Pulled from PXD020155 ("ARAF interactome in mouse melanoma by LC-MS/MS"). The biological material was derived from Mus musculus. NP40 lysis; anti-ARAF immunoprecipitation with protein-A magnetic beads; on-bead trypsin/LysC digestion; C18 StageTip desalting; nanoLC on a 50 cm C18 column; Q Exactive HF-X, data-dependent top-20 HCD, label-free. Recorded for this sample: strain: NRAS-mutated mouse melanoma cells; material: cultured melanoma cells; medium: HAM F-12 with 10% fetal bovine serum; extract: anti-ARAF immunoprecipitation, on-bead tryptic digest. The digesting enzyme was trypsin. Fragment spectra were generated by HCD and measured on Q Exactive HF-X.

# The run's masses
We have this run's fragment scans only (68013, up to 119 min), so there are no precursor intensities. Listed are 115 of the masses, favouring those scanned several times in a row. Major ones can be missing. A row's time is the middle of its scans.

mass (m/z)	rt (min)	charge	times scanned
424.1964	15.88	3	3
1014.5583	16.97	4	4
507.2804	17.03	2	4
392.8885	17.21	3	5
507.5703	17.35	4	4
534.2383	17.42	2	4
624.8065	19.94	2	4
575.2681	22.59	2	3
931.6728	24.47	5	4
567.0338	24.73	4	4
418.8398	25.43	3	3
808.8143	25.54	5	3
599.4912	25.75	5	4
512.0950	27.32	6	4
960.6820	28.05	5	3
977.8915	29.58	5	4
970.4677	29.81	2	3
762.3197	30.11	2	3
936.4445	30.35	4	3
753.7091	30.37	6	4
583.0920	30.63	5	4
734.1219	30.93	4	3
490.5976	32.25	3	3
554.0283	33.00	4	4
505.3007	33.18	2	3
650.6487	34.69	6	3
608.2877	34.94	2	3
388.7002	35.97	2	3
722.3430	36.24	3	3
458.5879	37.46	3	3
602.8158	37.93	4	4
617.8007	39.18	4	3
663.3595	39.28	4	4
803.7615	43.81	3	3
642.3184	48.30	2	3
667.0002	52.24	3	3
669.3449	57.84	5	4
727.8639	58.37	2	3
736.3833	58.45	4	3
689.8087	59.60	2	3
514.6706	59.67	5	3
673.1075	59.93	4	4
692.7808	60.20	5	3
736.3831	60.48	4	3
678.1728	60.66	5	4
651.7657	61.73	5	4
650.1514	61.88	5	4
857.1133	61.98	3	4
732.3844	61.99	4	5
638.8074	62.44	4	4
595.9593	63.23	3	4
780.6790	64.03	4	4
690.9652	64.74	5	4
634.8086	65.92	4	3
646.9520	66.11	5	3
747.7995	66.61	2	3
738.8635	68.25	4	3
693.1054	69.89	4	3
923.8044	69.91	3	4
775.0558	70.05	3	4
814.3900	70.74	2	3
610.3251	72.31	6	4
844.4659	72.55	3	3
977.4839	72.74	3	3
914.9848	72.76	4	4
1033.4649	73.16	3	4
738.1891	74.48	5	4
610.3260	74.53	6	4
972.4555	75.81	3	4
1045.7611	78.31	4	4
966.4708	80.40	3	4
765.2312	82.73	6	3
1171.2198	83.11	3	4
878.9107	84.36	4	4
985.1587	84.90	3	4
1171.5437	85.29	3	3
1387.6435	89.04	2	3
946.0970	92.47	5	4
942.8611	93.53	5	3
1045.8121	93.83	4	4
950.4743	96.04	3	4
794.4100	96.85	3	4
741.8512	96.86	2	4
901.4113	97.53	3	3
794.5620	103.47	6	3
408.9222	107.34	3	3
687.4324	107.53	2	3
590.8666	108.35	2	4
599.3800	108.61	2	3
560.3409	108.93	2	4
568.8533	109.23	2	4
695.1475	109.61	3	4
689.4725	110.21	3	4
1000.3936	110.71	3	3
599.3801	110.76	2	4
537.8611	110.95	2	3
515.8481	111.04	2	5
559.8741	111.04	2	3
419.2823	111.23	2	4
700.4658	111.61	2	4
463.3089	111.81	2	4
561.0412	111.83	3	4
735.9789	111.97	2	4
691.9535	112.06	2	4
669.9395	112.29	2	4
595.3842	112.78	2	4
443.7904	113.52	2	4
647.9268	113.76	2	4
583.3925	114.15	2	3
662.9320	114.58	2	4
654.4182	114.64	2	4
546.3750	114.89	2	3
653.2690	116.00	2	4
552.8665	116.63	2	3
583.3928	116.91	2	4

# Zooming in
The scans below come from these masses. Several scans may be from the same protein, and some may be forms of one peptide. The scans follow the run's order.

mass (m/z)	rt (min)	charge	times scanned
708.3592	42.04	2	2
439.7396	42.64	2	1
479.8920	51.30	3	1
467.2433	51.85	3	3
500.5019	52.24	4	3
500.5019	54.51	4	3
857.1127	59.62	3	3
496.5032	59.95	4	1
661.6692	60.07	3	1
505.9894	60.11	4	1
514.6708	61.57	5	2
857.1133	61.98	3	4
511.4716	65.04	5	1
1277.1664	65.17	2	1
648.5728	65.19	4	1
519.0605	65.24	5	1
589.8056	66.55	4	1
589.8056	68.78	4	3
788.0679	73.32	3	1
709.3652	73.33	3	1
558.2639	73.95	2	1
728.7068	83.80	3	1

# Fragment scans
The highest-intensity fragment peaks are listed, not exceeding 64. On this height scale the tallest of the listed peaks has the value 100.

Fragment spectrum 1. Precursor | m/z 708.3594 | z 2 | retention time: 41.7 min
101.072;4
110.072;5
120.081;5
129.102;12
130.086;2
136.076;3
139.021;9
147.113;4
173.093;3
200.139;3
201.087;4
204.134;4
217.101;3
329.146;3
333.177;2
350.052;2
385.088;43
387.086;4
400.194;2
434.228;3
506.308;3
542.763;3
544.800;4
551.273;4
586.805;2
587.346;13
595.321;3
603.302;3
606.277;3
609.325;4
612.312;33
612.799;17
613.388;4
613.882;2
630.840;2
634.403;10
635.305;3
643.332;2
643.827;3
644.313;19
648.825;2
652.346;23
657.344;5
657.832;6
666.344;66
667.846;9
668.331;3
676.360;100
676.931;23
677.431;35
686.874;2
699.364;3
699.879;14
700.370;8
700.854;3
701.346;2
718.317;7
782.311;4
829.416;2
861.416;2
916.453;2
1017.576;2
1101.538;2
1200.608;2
Best match: SM[Oxidation]RFEDFLARK (low)
Ion assignments: 120.081 (Imm-F) | 129.102 (y_1-H2O+) | 130.086 (y_1-NH3+) | 147.113 (y_1+) | 634.403 (y_5+) | 635.305 (b_10++) | 676.360 (precursor-CH4SO++) | 699.364 (precursor-H2O++) | 718.317 (b_6-CH4SO+) | 782.311 (b_6+)

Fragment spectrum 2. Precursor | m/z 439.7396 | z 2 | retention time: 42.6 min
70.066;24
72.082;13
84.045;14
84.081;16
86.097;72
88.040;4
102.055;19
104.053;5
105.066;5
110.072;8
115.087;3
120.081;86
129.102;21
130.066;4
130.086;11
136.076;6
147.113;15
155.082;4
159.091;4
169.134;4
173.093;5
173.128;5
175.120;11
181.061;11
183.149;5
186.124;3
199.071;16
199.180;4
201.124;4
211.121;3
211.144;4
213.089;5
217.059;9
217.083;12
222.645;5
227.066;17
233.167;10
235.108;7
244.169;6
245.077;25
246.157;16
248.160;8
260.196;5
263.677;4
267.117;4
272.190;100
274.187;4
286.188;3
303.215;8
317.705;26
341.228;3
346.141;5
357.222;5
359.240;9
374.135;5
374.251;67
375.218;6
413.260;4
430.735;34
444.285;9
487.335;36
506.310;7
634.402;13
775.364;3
Best match: EDFLARK (high)
Ion assignments: 84.045 (Imm-E-H2O) | 84.081 (Imm-K-NH3) | 86.097 (Imm-L/I) | 88.040 (Imm-D) | 102.055 (a_1+) | 120.081 (Imm-F) | 129.102 (y_1-H2O+) | 130.086 (y_1-NH3+) | 147.113 (y_1+) | 217.083 (a_2+) | 227.066 (b_2-H2O+) | 244.169 (y_4++) | 245.077 (b_2+) | 286.188 (y_2-NH3+) | 303.215 (y_2+) | 317.705 (y_5++) | 341.228 (internal LAR) | 357.222 (y_3-NH3+) | 374.135 (b_3-H2O+) | 374.251 (y_3+) | 375.218 (y_6++) | 430.735 (precursor-H2O++) | 487.335 (y_4+) | 634.402 (y_5+)

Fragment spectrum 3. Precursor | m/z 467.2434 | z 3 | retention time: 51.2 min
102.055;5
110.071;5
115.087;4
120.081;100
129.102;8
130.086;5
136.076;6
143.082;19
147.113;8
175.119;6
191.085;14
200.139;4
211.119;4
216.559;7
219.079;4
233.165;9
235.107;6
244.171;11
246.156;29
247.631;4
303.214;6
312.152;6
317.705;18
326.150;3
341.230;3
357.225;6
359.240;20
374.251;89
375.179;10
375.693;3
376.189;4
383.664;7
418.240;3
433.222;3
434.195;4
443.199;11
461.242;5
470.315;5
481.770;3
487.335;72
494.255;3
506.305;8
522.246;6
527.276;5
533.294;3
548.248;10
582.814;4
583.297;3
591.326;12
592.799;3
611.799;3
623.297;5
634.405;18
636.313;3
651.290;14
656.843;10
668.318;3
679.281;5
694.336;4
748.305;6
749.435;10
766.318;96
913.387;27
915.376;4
Against scan 2, this peptide measures about 521.24 Da heavier. Recurring here: that scan's y_1+, y_2+, y_3+, y_4+, y_4++, y_5+ and y_5++. Shifted by that mass: scan 2's b_2+ to 766.318 (b_6+ here).
Best match: SMRFEDFLARK (high)
Ion assignments: 102.055 (Imm-E) | 120.081 (Imm-F) | 129.102 (y_1-H2O+) | 130.086 (y_1-NH3+) | 147.113 (y_1+) | 191.085 (a_2+) | 219.079 (b_2+) | 244.171 (y_4++) | 303.214 (y_2+) | 317.705 (y_5++) | 326.150 (b_5++) | 341.230 (internal LAR) | 357.225 (y_3-NH3+) | 374.251 (y_3+) | 375.179 (b_3+) | 376.189 (internal DFL) | 383.664 (b_6++) | 433.222 (internal RFE) | 461.242 (precursor-H2O+++) | 487.335 (y_4+) | 494.255 (a_4+) | 522.246 (b_4+) | 548.248 (internal RFED) | 582.814 (y_9-NH3++) | 591.326 (y_9++) | 623.297 (a_5+) | 634.405 (y_5+) | 651.290 (b_5+) | 656.843 (y_10++) | 748.305 (b_6-H2O+) | 749.435 (y_6+) | 766.318 (b_6+) | 913.387 (b_7+)

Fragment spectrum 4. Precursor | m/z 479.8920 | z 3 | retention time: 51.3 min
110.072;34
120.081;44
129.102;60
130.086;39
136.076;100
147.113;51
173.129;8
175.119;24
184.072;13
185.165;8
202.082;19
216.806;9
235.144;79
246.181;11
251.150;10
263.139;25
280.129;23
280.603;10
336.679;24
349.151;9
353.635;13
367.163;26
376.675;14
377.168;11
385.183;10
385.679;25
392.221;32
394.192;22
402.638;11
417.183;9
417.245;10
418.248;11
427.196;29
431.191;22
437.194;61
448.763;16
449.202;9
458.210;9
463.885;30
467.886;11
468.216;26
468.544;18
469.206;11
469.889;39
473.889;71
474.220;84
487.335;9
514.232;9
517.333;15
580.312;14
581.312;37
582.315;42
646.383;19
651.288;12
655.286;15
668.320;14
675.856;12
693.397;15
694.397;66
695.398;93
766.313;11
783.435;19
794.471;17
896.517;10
Best match: SMRFEDFLARK and a calcium ion in place of two protons (+37.947 Da), position not fixed by the fragments (low)
Ion assignments: 120.081 (Imm-F) | 129.102 (y_1-H2O+) | 130.086 (y_1-NH3+) | 147.113 (y_1+) | 385.183 (y_6-H2O++) | 385.679 (y_6-NH3++) | 394.192 (y_6++) | 402.638 (b_6++) | 473.889 (precursor-H2O+++) | 474.220 (precursor-NH3+++) | 487.335 (y_4+) | 651.288 (b_5+)

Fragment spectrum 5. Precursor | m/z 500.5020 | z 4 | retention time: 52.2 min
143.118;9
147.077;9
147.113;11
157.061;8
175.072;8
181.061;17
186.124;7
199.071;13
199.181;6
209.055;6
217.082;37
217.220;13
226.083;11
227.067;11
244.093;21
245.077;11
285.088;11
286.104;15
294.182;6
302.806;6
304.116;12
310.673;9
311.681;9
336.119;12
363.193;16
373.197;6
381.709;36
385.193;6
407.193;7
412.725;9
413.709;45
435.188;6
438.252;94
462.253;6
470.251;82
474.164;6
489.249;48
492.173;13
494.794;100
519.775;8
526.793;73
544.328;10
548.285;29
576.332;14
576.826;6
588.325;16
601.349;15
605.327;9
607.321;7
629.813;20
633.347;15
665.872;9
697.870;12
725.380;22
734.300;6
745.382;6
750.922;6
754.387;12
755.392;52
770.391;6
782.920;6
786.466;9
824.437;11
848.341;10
Best match: SSEMGIENVILGM[Oxidation]PHRGR (high)
Ion assignments: 147.077 (a_2+) | 157.061 (b_2-H2O+) | 175.072 (b_2+) | 286.104 (b_3-H2O+) | 304.116 (b_3+) | 311.681 (y_5++) | 381.709 (y_7-CH4SO++) | 385.193 (y_6++) | 413.709 (y_7++) | 438.252 (y_8-CH4SO++) | 470.251 (y_8++) | 474.164 (b_5-H2O+) | 492.173 (b_5+) | 494.794 (y_9-CH4SO++) | 526.793 (y_9++) | 544.328 (y_10-CH4SO++) | 576.332 (y_10++) | 601.349 (y_11-CH4SO++) | 605.327 (y_5-NH3+) | 633.347 (y_11++) | 665.872 (y_12-CH4SO++) | 697.870 (y_12++) | 734.300 (b_7+) | 750.922 (y_14-CH4SO++) | 782.920 (y_14++) | 848.341 (b_8+)

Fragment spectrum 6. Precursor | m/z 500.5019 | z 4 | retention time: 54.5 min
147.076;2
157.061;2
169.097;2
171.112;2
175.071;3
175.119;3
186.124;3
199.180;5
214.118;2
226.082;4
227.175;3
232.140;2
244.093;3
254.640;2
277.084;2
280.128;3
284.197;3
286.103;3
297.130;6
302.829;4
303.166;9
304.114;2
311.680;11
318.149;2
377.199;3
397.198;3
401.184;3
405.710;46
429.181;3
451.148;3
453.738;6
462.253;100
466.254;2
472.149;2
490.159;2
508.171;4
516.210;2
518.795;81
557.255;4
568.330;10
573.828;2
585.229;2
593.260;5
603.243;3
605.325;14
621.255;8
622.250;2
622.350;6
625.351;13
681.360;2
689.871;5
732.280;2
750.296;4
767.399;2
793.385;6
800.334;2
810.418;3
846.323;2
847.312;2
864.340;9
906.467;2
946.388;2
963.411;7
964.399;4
Same precursor as scan 5, but 2 min later. A modification may sit on another residue here, which would move the fragments between the two sites. The peaks in common include that scan's b_2+, b_3+ and y_5++.
Best match: SSEM[Oxidation]GIENVILGMPHRGR (high)
Ion assignments: 147.076 (a_2+) | 157.061 (b_2-H2O+) | 171.112 (internal GI) | 175.071 (b_2+) | 175.119 (y_1+) | 186.124 (internal NV-CO) | 199.180 (internal IL-CO) | 214.118 (internal NV) | 226.082 (internal EN-H2O) | 227.175 (internal IL) | 232.140 (y_2+) | 244.093 (internal EN) | 254.640 (y_4-NH3++) | 277.084 (internal EM[Oxidation]) | 284.197 (internal ILG) | 286.103 (b_3-H2O+) | 303.166 (y_5-NH3++) | 304.114 (b_3+) | 311.680 (y_5++) | 318.149 (internal M[Oxidation]GI) | 377.199 (y_6++) | 397.198 (y_7-NH3++) | 405.710 (y_7++) | 451.148 (b_4+) | 453.738 (y_8-NH3++) | 462.253 (y_8++) | 490.159 (b_5-H2O+) | 508.171 (b_5+) | 518.795 (y_9++) | 557.255 (b_6-CH4SO+) | 568.330 (y_10++) | 593.260 (a_6+) | 603.243 (b_6-H2O+) | 605.325 (y_5-NH3+) | 621.255 (b_6+) | 622.350 (y_5+) | 625.351 (y_11++) | 681.360 (y_12-NH3++) | 689.871 (y_12++) | 732.280 (b_7-H2O+) | 750.296 (b_7+) | 793.385 (y_7-NH3+) | 810.418 (y_7+) | 846.323 (b_8-H2O+) | 847.312 (b_8-NH3+) | 864.340 (b_8+) | 906.467 (y_8-NH3+) | 946.388 (b_9-NH3+) | 963.411 (b_9+)

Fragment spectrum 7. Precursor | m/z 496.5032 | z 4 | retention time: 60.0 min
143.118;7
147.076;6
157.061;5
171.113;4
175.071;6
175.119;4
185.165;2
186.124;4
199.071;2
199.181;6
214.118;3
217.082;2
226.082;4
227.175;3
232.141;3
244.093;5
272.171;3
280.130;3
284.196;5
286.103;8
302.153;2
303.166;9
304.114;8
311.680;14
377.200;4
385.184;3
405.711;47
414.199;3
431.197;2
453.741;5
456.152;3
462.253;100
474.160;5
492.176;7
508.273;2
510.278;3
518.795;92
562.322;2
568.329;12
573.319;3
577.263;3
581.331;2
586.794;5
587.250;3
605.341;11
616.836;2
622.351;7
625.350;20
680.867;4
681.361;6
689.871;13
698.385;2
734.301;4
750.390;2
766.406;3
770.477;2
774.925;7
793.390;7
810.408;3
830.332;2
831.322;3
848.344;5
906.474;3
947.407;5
Against scan 6, the neutral mass is about 15.99 Da lighter. The peaks in common include that scan's y_6++, y_7+, y_7++, y_8++, y_9++, y_10++, y_11++ and y_12++. Moved by the same mass: that scan's b_5+ to 492.176, b_7+ to 734.301, b_8+ to 848.344, b_9+ to 947.407.
Best match: SSEMGIENVILGMPHRGR (high)
Ion assignments: 143.118 (internal GI-CO) | 147.076 (a_2+) | 157.061 (b_2-H2O+) | 171.113 (internal GI) | 175.071 (b_2+) | 175.119 (y_1+) | 186.124 (internal NV-CO) | 199.071 (internal SE-H2O) | 199.181 (internal IL-CO) | 214.118 (internal NV) | 217.082 (internal SE) | 226.082 (internal EN-H2O) | 227.175 (internal IL) | 232.141 (y_2+) | 244.093 (internal EN) | 284.196 (internal ILG) | 286.103 (b_3-H2O+) | 302.153 (internal MGI) | 303.166 (y_5-NH3++) | 304.114 (b_3+) | 311.680 (y_5++) | 377.200 (y_6++) | 405.711 (y_7++) | 414.199 (internal GIEN) | 431.197 (internal EMGI) | 453.741 (y_8-NH3++) | 462.253 (y_8++) | 474.160 (b_5-H2O+) | 492.176 (b_5+) | 508.273 (y_4-NH3+) | 510.278 (y_9-NH3++) | 518.795 (y_9++) | 568.329 (y_10++) | 587.250 (b_6-H2O+) | 616.836 (y_11-NH3++) | 622.351 (y_5+) | 625.350 (y_11++) | 680.867 (y_12-H2O++) | 681.361 (y_12-NH3++) | 689.871 (y_12++) | 734.301 (b_7+) | 766.406 (y_14-NH3++) | 774.925 (y_14++) | 793.390 (y_7-NH3+) | 810.408 (y_7+) | 830.332 (b_8-H2O+) | 831.322 (b_8-NH3+) | 848.344 (b_8+) | 906.474 (y_8-NH3+) | 947.407 (b_9+)

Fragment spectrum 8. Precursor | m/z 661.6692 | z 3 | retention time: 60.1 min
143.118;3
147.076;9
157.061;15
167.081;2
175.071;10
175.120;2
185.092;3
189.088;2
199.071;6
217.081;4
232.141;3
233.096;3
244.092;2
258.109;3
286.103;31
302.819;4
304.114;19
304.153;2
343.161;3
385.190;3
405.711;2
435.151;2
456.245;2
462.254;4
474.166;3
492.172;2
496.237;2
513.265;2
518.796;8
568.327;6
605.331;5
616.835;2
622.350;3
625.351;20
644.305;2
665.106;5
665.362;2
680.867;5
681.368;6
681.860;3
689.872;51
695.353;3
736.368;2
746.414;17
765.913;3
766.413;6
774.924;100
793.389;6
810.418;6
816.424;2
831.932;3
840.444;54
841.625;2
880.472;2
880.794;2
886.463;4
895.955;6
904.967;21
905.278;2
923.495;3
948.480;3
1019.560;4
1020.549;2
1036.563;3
Same neutral mass as scan 7, at another charge and at about the same time. The peaks in common include scan 7's y_7+, y_7++, y_8++, y_9++, y_10++, y_11++, y_12++ and y_14++.
Best match: SSEMGIENVILGMPHRGR (high)
Ion assignments: 147.076 (a_2+) | 157.061 (b_2-H2O+) | 175.071 (b_2+) | 175.120 (y_1+) | 189.088 (internal SE-CO) | 199.071 (internal SE-H2O) | 217.081 (internal SE) | 232.141 (y_2+) | 244.092 (internal EN) | 286.103 (b_3-H2O+) | 304.114 (b_3+) | 343.161 (internal ENV) | 405.711 (y_7++) | 435.151 (b_4+) | 456.245 (internal IENV) | 462.254 (y_8++) | 474.166 (b_5-H2O+) | 492.172 (b_5+) | 518.796 (y_9++) | 568.327 (y_10++) | 605.331 (y_5-NH3+) | 616.835 (y_11-NH3++) | 622.350 (y_5+) | 625.351 (y_11++) | 680.867 (y_12-H2O++) | 681.368 (y_12-NH3++) | 689.872 (y_12++) | 736.368 (y_6-NH3+) | 746.414 (y_13++) | 765.913 (y_14-H2O++) | 766.413 (y_14-NH3++) | 774.924 (y_14++) | 793.389 (y_7-NH3+) | 810.418 (y_7+) | 831.932 (y_15-NH3++) | 840.444 (y_15++) | 904.967 (y_16++) | 923.495 (y_8+) | 948.480 (y_17++) | 1019.560 (y_9-NH3+)

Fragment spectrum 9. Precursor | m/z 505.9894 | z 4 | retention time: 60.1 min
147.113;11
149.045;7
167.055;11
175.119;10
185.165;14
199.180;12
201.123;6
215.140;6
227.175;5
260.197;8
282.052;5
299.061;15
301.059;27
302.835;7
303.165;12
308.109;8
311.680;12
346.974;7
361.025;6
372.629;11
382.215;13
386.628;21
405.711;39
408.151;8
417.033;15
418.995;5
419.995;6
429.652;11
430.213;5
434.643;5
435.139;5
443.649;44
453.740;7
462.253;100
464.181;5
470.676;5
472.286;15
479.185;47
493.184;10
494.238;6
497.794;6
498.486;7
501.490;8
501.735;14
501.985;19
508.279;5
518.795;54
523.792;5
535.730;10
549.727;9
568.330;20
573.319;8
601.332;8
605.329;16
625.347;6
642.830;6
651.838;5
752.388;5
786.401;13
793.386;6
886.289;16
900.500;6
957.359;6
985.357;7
Best match: SSEMGIENVILGMPHRGR, carrying a calcium ion in place of two protons (+37.947 Da) at an undetermined site (low)
Ion assignments: 175.119 (y_1+) | 303.165 (y_5-NH3++) | 311.680 (y_5++) | 405.711 (y_7++) | 430.213 (y_15++++) | 453.740 (y_8-NH3++) | 462.253 (y_8++) | 501.490 (precursor-H2O++++) | 501.735 (precursor-NH3++++) | 501.985 (precursor-NH3++++ iso1) | 518.795 (y_9++) | 568.330 (y_10++) | 605.329 (y_5-NH3+) | 625.347 (y_11++) | 793.386 (y_7-NH3+) | 886.289 (b_8+) | 957.359 (a_9+) | 985.357 (b_9+)

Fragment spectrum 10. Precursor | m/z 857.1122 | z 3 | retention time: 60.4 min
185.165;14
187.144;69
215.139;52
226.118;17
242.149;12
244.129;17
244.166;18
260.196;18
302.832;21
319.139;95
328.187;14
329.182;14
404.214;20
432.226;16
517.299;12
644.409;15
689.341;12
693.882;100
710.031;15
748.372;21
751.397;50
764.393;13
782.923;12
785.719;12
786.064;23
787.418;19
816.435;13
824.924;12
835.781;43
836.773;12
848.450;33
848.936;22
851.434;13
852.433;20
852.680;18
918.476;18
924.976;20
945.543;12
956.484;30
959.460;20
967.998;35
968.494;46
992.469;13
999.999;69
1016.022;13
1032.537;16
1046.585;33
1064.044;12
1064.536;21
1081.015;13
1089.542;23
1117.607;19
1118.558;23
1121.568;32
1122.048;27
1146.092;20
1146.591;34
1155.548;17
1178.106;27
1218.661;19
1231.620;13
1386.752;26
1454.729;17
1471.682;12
Best match: TIIDKSSEMGIENVILGM[Oxidation]PHRGR (medium); else TIIDKSSEM[Oxidation]GIENVILGMPHRGR (very low)
Ion assignments (best match): 187.144 (a_2+) | 215.139 (b_2+) | 782.923 (y_14++) | 835.781 (precursor-CH4SO+++) | 848.450 (y_15++) | 851.434 (precursor-NH3+++) | 956.484 (y_17++) | 967.998 (y_18-CH4SO++) | 968.494 (y_18-CH4SO++ iso1) | 999.999 (y_18++) | 1064.044 (y_19++) | 1121.568 (y_20++) | 1178.106 (y_21++)

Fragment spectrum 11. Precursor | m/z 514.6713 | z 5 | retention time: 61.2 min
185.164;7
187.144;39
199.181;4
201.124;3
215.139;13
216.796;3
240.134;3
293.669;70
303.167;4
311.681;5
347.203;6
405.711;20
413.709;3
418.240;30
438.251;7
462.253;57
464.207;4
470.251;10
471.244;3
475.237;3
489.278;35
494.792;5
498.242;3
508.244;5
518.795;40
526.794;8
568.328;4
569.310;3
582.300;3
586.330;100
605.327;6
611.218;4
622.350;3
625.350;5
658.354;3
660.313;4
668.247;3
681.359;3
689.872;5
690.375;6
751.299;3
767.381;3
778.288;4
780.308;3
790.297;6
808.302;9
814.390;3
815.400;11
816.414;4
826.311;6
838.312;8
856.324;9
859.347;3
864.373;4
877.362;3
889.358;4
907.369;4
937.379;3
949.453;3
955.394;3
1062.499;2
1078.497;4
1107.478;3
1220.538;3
Compared with scan 6, this peptide measures about 570.34 Da heavier. Shared peaks include that scan's y_5+, y_5++, y_7++, y_8++, y_9++, y_10++, y_11++ and y_12++. Shifted by that mass: that scan's b_5+ to 1078.497 (b_10+ here).
Best match: TIIDKSSEM[Oxidation]GIENVILGMPHRGR (fairly high)
Ion assignments: 187.144 (a_2+) | 215.139 (b_2+) | 303.167 (y_5-NH3++) | 311.681 (y_5++) | 405.711 (y_7++) | 462.253 (y_8++) | 518.795 (y_9++) | 568.328 (y_10++) | 605.327 (y_5-NH3+) | 622.350 (y_5+) | 625.350 (y_11++) | 681.359 (y_12-NH3++) | 689.872 (y_12++) | 690.375 (y_12++ iso1) | 767.381 (b_14++) | 815.400 (b_15-NH3++) | 1078.497 (b_10+)

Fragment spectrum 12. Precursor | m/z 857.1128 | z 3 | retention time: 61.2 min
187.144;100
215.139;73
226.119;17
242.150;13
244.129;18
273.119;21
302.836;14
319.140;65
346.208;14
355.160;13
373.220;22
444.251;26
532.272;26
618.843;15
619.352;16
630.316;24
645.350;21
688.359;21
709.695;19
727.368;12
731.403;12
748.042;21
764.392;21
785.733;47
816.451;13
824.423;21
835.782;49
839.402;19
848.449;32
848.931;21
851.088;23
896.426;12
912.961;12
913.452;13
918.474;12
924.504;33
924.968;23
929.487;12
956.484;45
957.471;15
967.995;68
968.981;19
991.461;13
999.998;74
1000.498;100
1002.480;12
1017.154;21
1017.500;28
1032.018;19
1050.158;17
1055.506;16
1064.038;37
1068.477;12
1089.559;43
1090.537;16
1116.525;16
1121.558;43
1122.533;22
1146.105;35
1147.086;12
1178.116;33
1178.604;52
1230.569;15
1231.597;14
Best match: TIIDKSSEM[Oxidation]GIENVILGMPHRGR (low); else TIIDKSSEMGIENVILGM[Oxidation]PHRGR (very low)
Ion assignments (best match): 187.144 (a_2+) | 215.139 (b_2+) | 748.042 (y_20+++) | 785.733 (y_21+++) | 835.782 (precursor-CH4SO+++) | 848.449 (y_15++) | 912.961 (y_16++) | 956.484 (y_17++) | 967.995 (y_18-CH4SO++) | 999.998 (y_18++) | 1000.498 (y_18++ iso1) | 1064.038 (y_19++) | 1089.559 (y_20-CH4SO++) | 1121.558 (y_20++) | 1146.105 (y_21-CH4SO++) | 1178.116 (y_21++)

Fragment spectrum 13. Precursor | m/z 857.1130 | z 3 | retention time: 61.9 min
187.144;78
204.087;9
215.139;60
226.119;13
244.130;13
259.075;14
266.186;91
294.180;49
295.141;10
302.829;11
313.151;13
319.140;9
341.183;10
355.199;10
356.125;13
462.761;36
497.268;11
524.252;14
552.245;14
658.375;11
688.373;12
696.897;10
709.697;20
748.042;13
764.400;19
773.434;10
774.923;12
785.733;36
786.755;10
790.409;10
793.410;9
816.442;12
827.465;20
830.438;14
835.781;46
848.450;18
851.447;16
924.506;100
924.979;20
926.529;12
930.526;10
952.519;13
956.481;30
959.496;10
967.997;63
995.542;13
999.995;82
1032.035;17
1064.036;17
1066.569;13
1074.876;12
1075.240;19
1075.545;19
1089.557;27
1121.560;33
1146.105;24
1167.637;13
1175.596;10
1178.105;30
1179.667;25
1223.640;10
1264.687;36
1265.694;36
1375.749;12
Best match: TIIDKSSEMGIENVILGM[Oxidation]PHRGR (low); else TIIDKSSEM[Oxidation]GIENVILGMPHRGR (low)
Ion assignments (best match): 187.144 (a_2+) | 215.139 (b_2+) | 658.375 (b_6+) | 748.042 (y_20+++) | 785.733 (y_21+++) | 816.442 (y_15-CH4SO++) | 835.781 (precursor-CH4SO+++) | 848.450 (y_15++) | 851.447 (precursor-NH3+++) | 956.481 (y_17++) | 967.997 (y_18-CH4SO++) | 999.995 (y_18++) | 1064.036 (y_19++) | 1089.557 (y_20-CH4SO++) | 1121.560 (y_20++) | 1146.105 (y_21-CH4SO++) | 1175.596 (b_11+) | 1178.105 (y_21++) | 1265.694 (y_11+)

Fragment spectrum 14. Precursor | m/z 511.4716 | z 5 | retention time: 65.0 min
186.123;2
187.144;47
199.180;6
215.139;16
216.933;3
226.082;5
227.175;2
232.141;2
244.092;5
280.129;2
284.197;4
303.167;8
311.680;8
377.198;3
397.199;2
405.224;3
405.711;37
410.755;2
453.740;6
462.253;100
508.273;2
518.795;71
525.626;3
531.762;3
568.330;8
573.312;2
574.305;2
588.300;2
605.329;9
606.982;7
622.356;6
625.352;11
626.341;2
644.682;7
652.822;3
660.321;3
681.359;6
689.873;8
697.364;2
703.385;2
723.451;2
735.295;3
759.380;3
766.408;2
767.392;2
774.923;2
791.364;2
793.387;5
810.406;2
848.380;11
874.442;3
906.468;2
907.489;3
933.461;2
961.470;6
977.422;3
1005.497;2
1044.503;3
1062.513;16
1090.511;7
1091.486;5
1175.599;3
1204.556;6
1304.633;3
Compared with scan 11, this peptide measures about 16.00 Da lighter. Shared peaks include that scan's y_5+, y_5++, y_7++, y_8++, y_9++, y_10++, y_11++ and y_12++. Moved by the same mass, divided by the ion's charge: scan 11's b_10+ to 1062.513, b_14++ to 759.380.
Best match: TIIDKSSEMGIENVILGMPHRGR (high)
Ion assignments: 187.144 (a_2+) | 199.180 (internal II-CO) | 215.139 (b_2+) | 226.082 (internal EN-H2O) | 227.175 (internal II) | 232.141 (y_2+) | 244.092 (internal EN) | 284.197 (internal ILG) | 303.167 (y_5-NH3++) | 311.680 (y_5++) | 377.198 (y_6++) | 397.199 (y_7-NH3++) | 405.711 (y_7++) | 453.740 (y_8-NH3++) | 462.253 (y_8++) | 508.273 (y_4-NH3+) | 518.795 (y_9++) | 531.762 (b_10++) | 568.330 (y_10++) | 588.300 (b_11++) | 605.329 (y_5-NH3+) | 622.356 (y_5+) | 625.352 (y_11++) | 652.822 (b_12++) | 681.359 (y_12-NH3++) | 689.873 (y_12++) | 759.380 (b_14++) | 766.408 (y_14-NH3++) | 774.923 (y_14++) | 793.387 (y_7-NH3+) | 810.406 (y_7+) | 906.468 (y_8-NH3+) | 1005.497 (b_9+) | 1044.503 (b_10-H2O+) | 1062.513 (b_10+) | 1175.599 (b_11+) | 1304.633 (b_12+)

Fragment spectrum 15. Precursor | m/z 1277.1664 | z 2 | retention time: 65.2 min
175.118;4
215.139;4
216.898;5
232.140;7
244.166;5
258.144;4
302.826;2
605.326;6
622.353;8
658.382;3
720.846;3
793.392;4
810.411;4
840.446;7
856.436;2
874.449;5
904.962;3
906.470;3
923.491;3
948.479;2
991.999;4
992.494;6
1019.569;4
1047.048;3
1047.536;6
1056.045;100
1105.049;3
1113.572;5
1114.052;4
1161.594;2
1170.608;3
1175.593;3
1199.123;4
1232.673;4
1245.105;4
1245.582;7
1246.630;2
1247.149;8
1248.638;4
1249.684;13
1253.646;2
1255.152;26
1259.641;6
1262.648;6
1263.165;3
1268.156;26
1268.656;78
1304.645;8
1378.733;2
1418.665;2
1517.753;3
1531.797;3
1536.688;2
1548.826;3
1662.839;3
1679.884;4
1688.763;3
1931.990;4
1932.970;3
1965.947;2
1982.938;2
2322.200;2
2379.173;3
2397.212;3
The same neutral mass as scan 14, in a different charge state and at about the same time. Shared peaks include that scan's b_2+, b_11+, b_12+, y_2+, y_5+ and y_7+.
Best match: TIIDKSSEMGIENVILGMPHRGR (high)
Ion assignments: 175.118 (y_1+) | 215.139 (b_2+) | 232.140 (y_2+) | 605.326 (y_5-NH3+) | 622.353 (y_5+) | 658.382 (b_6+) | 793.392 (y_7-NH3+) | 810.411 (y_7+) | 840.446 (y_15++) | 856.436 (b_8-H2O+) | 874.449 (b_8+) | 904.962 (y_16++) | 906.470 (y_8-NH3+) | 923.491 (y_8+) | 948.479 (y_17++) | 991.999 (y_18++) | 992.494 (y_18++ iso1) | 1019.569 (y_9-NH3+) | 1047.048 (y_19-H2O++) | 1047.536 (y_19-NH3++) | 1056.045 (y_19++) | 1105.049 (y_20-NH3++) | 1113.572 (y_20++) | 1161.594 (b_21++) | 1175.593 (b_11+) | 1232.673 (y_11-NH3+) | 1249.684 (y_11+) | 1268.156 (precursor-H2O++) | 1268.656 (precursor-NH3++) | 1304.645 (b_12+) | 1378.733 (y_12+) | 1418.665 (b_13+) | 1517.753 (b_14+) | 1531.797 (y_14-NH3+) | 1548.826 (y_14+) | 1662.839 (y_15-NH3+) | 1679.884 (y_15+) | 1931.990 (b_18+) | 1965.947 (y_18-NH3+) | 2322.200 (b_21+) | 2379.173 (b_22+)

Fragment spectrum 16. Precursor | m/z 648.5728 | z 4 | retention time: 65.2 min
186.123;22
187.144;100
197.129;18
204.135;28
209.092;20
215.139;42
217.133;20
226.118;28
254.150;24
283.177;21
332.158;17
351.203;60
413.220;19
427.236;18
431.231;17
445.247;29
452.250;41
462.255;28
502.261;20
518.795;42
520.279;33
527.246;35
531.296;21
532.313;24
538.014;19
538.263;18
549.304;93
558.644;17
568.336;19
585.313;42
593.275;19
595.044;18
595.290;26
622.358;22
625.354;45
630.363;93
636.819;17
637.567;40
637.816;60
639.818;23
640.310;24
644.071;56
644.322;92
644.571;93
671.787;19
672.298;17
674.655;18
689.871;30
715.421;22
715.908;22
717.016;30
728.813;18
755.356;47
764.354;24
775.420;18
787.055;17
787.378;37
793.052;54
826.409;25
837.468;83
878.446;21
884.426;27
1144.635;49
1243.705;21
Best match: TIIDKSSEMGIENVILGMPHRGR plus a calcium ion in place of two protons (+37.947 Da), site not determined (low)
Ion assignments: 187.144 (a_2+) | 197.129 (b_2-H2O+) | 215.139 (b_2+) | 462.255 (y_8++) | 518.795 (y_9++) | 568.336 (y_10++) | 595.044 (y_21++++) | 595.290 (y_21++++ iso1) | 622.358 (y_5+) | 625.354 (y_11++) | 644.071 (precursor-H2O++++) | 644.322 (precursor-NH3++++) | 644.571 (precursor-NH3++++ iso1) | 671.787 (b_12++) | 689.871 (y_12++) | 728.813 (b_13++) | 755.356 (y_20+++) | 787.378 (b_21+++) | 793.052 (y_21+++)

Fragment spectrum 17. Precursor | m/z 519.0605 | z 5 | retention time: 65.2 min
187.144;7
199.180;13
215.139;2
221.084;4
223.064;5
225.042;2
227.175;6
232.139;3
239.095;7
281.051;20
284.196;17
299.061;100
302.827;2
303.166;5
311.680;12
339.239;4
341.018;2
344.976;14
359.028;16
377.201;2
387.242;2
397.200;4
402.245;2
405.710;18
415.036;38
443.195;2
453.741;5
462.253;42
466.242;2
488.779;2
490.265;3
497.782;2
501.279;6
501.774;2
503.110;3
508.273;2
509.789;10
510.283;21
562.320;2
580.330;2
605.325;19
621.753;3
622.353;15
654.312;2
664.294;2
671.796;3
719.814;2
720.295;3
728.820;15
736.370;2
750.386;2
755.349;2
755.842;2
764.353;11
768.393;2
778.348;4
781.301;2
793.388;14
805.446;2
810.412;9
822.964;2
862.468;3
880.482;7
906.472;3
Best match: TIIDKSSEMGIENVILGMPHRGR, carrying a calcium ion in place of two protons (+37.947 Da) at an undetermined site (low)
Ion assignments: 187.144 (a_2+) | 215.139 (b_2+) | 232.139 (y_2+) | 284.196 (internal ILG) | 303.166 (y_5-NH3++) | 311.680 (y_5++) | 377.201 (y_6++) | 397.200 (y_7-NH3++) | 405.710 (y_7++) | 453.741 (y_8-NH3++) | 462.253 (y_8++) | 508.273 (y_4-NH3+) | 510.283 (y_9-NH3++) | 605.325 (y_5-NH3+) | 622.353 (y_5+) | 671.796 (b_12++) | 719.814 (b_13-H2O++) | 720.295 (b_13-NH3++) | 728.820 (b_13++) | 736.370 (y_6-NH3+) | 755.349 (y_20+++) | 778.348 (b_14++) | 793.388 (y_7-NH3+) | 810.412 (y_7+) | 906.472 (y_8-NH3+)

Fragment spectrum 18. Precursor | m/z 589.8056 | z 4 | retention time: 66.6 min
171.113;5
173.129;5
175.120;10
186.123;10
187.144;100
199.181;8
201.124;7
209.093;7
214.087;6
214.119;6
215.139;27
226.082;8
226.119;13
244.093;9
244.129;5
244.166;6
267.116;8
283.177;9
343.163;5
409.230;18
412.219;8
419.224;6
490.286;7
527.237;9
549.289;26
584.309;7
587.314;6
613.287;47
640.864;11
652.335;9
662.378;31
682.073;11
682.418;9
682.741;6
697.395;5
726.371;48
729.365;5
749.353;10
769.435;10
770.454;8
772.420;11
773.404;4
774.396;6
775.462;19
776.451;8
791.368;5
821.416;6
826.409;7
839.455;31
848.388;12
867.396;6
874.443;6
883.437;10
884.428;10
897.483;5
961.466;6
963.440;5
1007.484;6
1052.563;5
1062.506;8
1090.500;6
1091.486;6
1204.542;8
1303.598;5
Relative to scan 15, the neutral mass is about 197.12 Da lighter. Recurring here: that scan's b_2+, b_8+ and y_1+. Moved by the same mass: scan 15's y_7+ to 613.287 (y_5+ here), y_8+ to 726.371 (y_6+ here), y_11+ to 1052.563 (y_9+ here).
Best match: TIIDKSSEMGIENVILGM[Oxidation]PHR (fairly high)
Ion assignments: 171.113 (internal GI) | 175.120 (y_1+) | 186.123 (internal NV-CO) | 187.144 (a_2+) | 214.119 (internal NV) | 215.139 (b_2+) | 226.082 (internal EN-H2O) | 244.093 (internal EN) | 244.129 (internal DK) | 343.163 (internal ENV) | 409.230 (y_3+) | 549.289 (y_5-CH4SO+) | 613.287 (y_5+) | 726.371 (y_6+) | 775.462 (y_7-CH4SO+) | 839.455 (y_7+) | 874.443 (b_8+) | 884.428 (y_16-H2O++) | 1052.563 (y_9+) | 1062.506 (b_10+)

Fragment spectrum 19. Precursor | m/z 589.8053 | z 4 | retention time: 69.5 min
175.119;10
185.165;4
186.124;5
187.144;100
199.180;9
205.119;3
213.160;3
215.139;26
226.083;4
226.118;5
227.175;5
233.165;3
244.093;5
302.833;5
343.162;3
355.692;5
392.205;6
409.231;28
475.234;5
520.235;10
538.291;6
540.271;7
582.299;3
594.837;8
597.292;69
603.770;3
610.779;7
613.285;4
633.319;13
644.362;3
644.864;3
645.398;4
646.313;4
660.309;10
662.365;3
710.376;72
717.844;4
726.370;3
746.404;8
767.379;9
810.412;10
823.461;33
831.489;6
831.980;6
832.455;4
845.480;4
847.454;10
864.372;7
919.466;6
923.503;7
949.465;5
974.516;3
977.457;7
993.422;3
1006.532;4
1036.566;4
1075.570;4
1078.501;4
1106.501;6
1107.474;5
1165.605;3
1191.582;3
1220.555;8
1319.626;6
The same precursor as scan 18, but 3 min later. A modification may sit on another residue here, which would move the fragments between the two sites. Shared peaks include scan 18's b_2+, y_1+ and y_3+.
Best match: TIIDKSSEM[Oxidation]GIENVILGMPHR (high)
Ion assignments: 175.119 (y_1+) | 185.165 (internal VI-CO) | 187.144 (a_2+) | 199.180 (internal II-CO) | 205.119 (y_3++) | 213.160 (internal VI) | 215.139 (b_2+) | 226.083 (internal EN-H2O) | 227.175 (internal II) | 244.093 (internal EN) | 343.162 (internal ENV) | 355.692 (y_6++) | 392.205 (y_3-NH3+) | 409.231 (y_3+) | 540.271 (y_4+) | 597.292 (y_5+) | 710.376 (y_6+) | 717.844 (b_13++) | 767.379 (b_14++) | 823.461 (y_7+) | 1036.566 (y_9+) | 1078.501 (b_10+) | 1165.605 (y_10+) | 1191.582 (b_11+)
Looks chimeric with: GPVREGDVLTLLESER, 3+, precursor 590.65. Ions: 520.235 (y_4+) | 633.319 (y_5+) | 746.404 (y_6+) | 810.412 (b_8+) | 847.454 (y_7+)

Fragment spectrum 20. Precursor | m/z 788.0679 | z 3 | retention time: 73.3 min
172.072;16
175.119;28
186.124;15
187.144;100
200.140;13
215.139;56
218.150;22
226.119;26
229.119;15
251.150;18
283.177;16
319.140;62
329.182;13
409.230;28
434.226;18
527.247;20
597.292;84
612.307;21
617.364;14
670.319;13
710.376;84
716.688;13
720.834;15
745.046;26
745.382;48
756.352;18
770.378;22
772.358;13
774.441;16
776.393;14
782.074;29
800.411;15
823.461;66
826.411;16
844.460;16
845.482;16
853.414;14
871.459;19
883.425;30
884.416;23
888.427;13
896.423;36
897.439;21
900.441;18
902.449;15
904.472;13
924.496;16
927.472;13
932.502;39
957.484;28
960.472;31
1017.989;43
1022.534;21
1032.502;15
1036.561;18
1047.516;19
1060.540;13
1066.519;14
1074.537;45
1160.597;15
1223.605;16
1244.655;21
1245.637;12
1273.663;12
Relative to scan 18, the neutral mass is about 5.99 Da heavier. Shared peaks include scan 18's b_2+, y_1+ and y_3+.
Best match: TIIDKSSEMGIENVILGMPHR plus a sodium ion in place of a proton (+21.982 Da), site not determined (fairly high)
Ion assignments: 175.119 (y_1+) | 187.144 (a_2+) | 215.139 (b_2+) | 229.119 (internal ID) | 409.230 (y_3+) | 597.292 (y_5+) | 710.376 (y_6+) | 716.688 (y_19+++) | 720.834 (b_13++) | 770.378 (b_14++) | 823.461 (y_7+) | 896.423 (b_8+) | 960.472 (y_17++) | 1017.989 (y_18++) | 1036.561 (y_9+) | 1074.537 (y_19++)

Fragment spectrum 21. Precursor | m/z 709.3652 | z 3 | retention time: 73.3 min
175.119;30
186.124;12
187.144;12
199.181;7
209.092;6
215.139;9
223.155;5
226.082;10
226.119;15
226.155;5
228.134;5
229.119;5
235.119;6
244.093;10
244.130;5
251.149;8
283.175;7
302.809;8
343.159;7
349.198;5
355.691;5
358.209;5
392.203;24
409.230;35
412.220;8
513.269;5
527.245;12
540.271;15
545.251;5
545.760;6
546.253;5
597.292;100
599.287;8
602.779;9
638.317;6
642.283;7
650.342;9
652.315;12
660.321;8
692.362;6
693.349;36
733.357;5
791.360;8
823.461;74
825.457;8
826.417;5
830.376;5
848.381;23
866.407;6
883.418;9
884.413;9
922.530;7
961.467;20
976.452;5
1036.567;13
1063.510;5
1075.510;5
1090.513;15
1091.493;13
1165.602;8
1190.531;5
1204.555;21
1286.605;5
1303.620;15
Against scan 19, the neutral mass is about 230.12 Da lighter. Recurring here: that scan's y_1+, y_3+, y_4+, y_5+, y_6++, y_7+ and y_9+. Shifted by that mass, divided by the ion's charge: scan 19's b_10+ to 848.381 (b_8+ here), b_11+ to 961.467 (b_9+ here), b_13++ to 602.779 (b_11++ here), b_14++ to 652.315 (b_12++ here).
Best match: IDKSSEMGIENVILGMPHR (high)
Ion assignments: 175.119 (y_1+) | 226.082 (internal EN-H2O) | 229.119 (b_2+) | 235.119 (internal PH) | 244.093 (internal EN) | 244.130 (internal DK) | 343.159 (internal ENV) | 355.691 (y_6++) | 392.203 (y_3-NH3+) | 409.230 (y_3+) | 513.269 (b_5-H2O+) | 540.271 (y_4+) | 545.760 (b_10++) | 597.292 (y_5+) | 602.779 (b_11++) | 652.315 (b_12++) | 660.321 (b_6+) | 693.349 (y_6-NH3+) | 791.360 (b_7+) | 823.461 (y_7+) | 830.376 (b_8-H2O+) | 848.381 (b_8+) | 922.530 (y_8+) | 961.467 (b_9+) | 1036.567 (y_9+) | 1090.513 (b_10+) | 1204.555 (b_11+) | 1303.620 (b_12+)

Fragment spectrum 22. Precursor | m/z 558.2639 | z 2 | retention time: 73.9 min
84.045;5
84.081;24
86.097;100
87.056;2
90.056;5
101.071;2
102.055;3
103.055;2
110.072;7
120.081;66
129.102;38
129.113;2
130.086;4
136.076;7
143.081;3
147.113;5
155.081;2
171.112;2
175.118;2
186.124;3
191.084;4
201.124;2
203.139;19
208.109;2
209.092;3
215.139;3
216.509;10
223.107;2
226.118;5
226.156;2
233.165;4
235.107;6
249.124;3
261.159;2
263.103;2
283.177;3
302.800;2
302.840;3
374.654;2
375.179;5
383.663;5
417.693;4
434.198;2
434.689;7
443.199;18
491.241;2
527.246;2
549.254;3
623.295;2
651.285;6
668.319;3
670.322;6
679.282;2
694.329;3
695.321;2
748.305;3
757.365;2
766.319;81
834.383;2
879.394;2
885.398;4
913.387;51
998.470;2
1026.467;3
Against scan 3, this peptide measures about 284.20 Da lighter. Shared peaks include that scan's b_3+, b_5+, b_6+, b_6++ and b_7+. Shifted by that mass: scan 3's y_3+ to 90.056 (y_1+ here), y_4+ to 203.139 (y_2+ here).
Best match: SMRFEDFLA (fairly high)
Ion assignments: 84.045 (Imm-E-H2O) | 86.097 (Imm-L/I) | 90.056 (y_1+) | 102.055 (Imm-E) | 120.081 (Imm-F) | 129.113 (Imm-R) | 191.084 (a_2+) | 203.139 (y_2+) | 233.165 (internal FL-CO) | 235.107 (internal DF-CO) | 261.159 (internal FL) | 263.103 (internal DF) | 374.654 (b_6-H2O++) | 375.179 (b_3+) | 383.663 (b_6++) | 549.254 (precursor-H2O++) | 623.295 (a_5+) | 651.285 (b_5+) | 748.305 (b_6-H2O+) | 766.319 (b_6+) | 885.398 (a_7+) | 913.387 (b_7+) | 998.470 (a_8+) | 1026.467 (b_8+)

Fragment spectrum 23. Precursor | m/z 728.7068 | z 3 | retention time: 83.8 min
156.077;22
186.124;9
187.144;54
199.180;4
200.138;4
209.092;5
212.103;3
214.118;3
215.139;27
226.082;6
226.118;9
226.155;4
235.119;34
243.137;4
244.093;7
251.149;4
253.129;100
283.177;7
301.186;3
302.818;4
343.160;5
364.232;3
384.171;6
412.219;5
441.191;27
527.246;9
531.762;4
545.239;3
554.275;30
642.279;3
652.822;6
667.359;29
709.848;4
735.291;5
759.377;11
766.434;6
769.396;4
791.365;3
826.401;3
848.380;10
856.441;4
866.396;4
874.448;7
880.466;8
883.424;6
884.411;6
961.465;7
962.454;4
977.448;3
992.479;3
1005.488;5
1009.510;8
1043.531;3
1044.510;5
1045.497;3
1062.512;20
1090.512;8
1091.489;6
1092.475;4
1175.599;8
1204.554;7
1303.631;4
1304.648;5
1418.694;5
Relative to scan 15, the neutral mass is about 369.22 Da lighter. The peaks in common include scan 15's b_2+, b_8+, b_11+, b_12+ and b_13+. Shifted by that mass: that scan's y_5+ to 253.129 (y_2+ here), y_7+ to 441.191 (y_4+ here), y_8+ to 554.275 (y_5+ here), y_11+ to 880.466 (y_8+ here), y_12+ to 1009.510 (y_9+ here).
Best match: TIIDKSSEMGIENVILGMPH (high)
Ion assignments: 156.077 (y_1+) | 186.124 (internal NV-CO) | 187.144 (a_2+) | 214.118 (internal NV) | 215.139 (b_2+) | 226.082 (internal EN-H2O) | 235.119 (y_2-H2O+) | 244.093 (internal EN) | 253.129 (y_2+) | 343.160 (internal ENV) | 384.171 (y_3+) | 441.191 (y_4+) | 531.762 (b_10++) | 554.275 (y_5+) | 652.822 (b_12++) | 667.359 (y_6+) | 709.848 (b_13++) | 759.377 (b_14++) | 766.434 (y_7+) | 856.441 (b_8-H2O+) | 874.448 (b_8+) | 880.466 (y_8+) | 992.479 (y_9-NH3+) | 1005.488 (b_9+) | 1009.510 (y_9+) | 1044.510 (b_10-H2O+) | 1045.497 (b_10-NH3+) | 1062.512 (b_10+) | 1175.599 (b_11+) | 1304.648 (b_12+) | 1418.694 (b_13+)

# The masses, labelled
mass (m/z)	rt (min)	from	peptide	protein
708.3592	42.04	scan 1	SM[Oxidation]RFEDFLARK (uncertain)	Ogdhl, if the peptide is right
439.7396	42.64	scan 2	EDFLARK	Ogdhl
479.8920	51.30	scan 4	SMRFEDFLARK with a calcium ion in place of two protons (+37.947 Da); the site is not settled (only a guess)	Ogdhl, if the peptide is right
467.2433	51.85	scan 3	SMRFEDFLARK	Ogdhl
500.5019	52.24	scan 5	SSEMGIENVILGM[Oxidation]PHRGR	Ogdhl
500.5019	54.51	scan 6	SSEM[Oxidation]GIENVILGMPHRGR	Ogdhl
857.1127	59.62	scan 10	TIIDKSSEMGIENVILGM[Oxidation]PHRGR (site uncertain)	Ogdhl
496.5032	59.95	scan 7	SSEMGIENVILGMPHRGR	Ogdhl
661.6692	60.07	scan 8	SSEMGIENVILGMPHRGR	Ogdhl
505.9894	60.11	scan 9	SSEMGIENVILGMPHRGR with a calcium ion in place of two protons (+37.947 Da); the site is not settled (only a guess)	Ogdhl, if the peptide is right
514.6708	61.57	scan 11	TIIDKSSEM[Oxidation]GIENVILGMPHRGR	Ogdhl
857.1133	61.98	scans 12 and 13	TIIDKSSEM[Oxidation]GIENVILGMPHRGR (site uncertain)	Ogdhl
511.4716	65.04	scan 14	TIIDKSSEMGIENVILGMPHRGR	Ogdhl
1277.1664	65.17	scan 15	TIIDKSSEMGIENVILGMPHRGR	Ogdhl
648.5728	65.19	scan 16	TIIDKSSEMGIENVILGMPHRGR with a calcium ion in place of two protons (+37.947 Da); the site is not settled (only a guess)	Ogdhl, if the peptide is right
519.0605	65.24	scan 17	TIIDKSSEMGIENVILGMPHRGR + a calcium ion in place of two protons (+37.947 Da) (site open) (only a guess)	Ogdhl, if the peptide is right
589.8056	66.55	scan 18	TIIDKSSEMGIENVILGM[Oxidation]PHR	Ogdhl
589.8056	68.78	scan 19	TIIDKSSEM[Oxidation]GIENVILGMPHR	Ogdhl
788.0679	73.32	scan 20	TIIDKSSEMGIENVILGMPHR, carrying a sodium ion in place of a proton (+21.982 Da) at an undetermined site	Ogdhl
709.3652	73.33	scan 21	IDKSSEMGIENVILGMPHR	Ogdhl
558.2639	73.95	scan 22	SMRFEDFLA	Ogdhl
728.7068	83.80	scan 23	TIIDKSSEMGIENVILGMPH	Ogdhl

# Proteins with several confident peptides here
- Scans 2, 3, 5, 6, 7, 8, 10, 11, 12, 13, 14, 15, 18, 19, 20, 21, 22 and 23: 8 peptides of 2-oxoglutarate dehydrogenase-like, mitochondrial (Ogdhl, B2RXT3). These scans cover residues 248-258 and 279-301 of its 1010 residues. Scans 1, 4, 9, 16 and 17 may belong here too.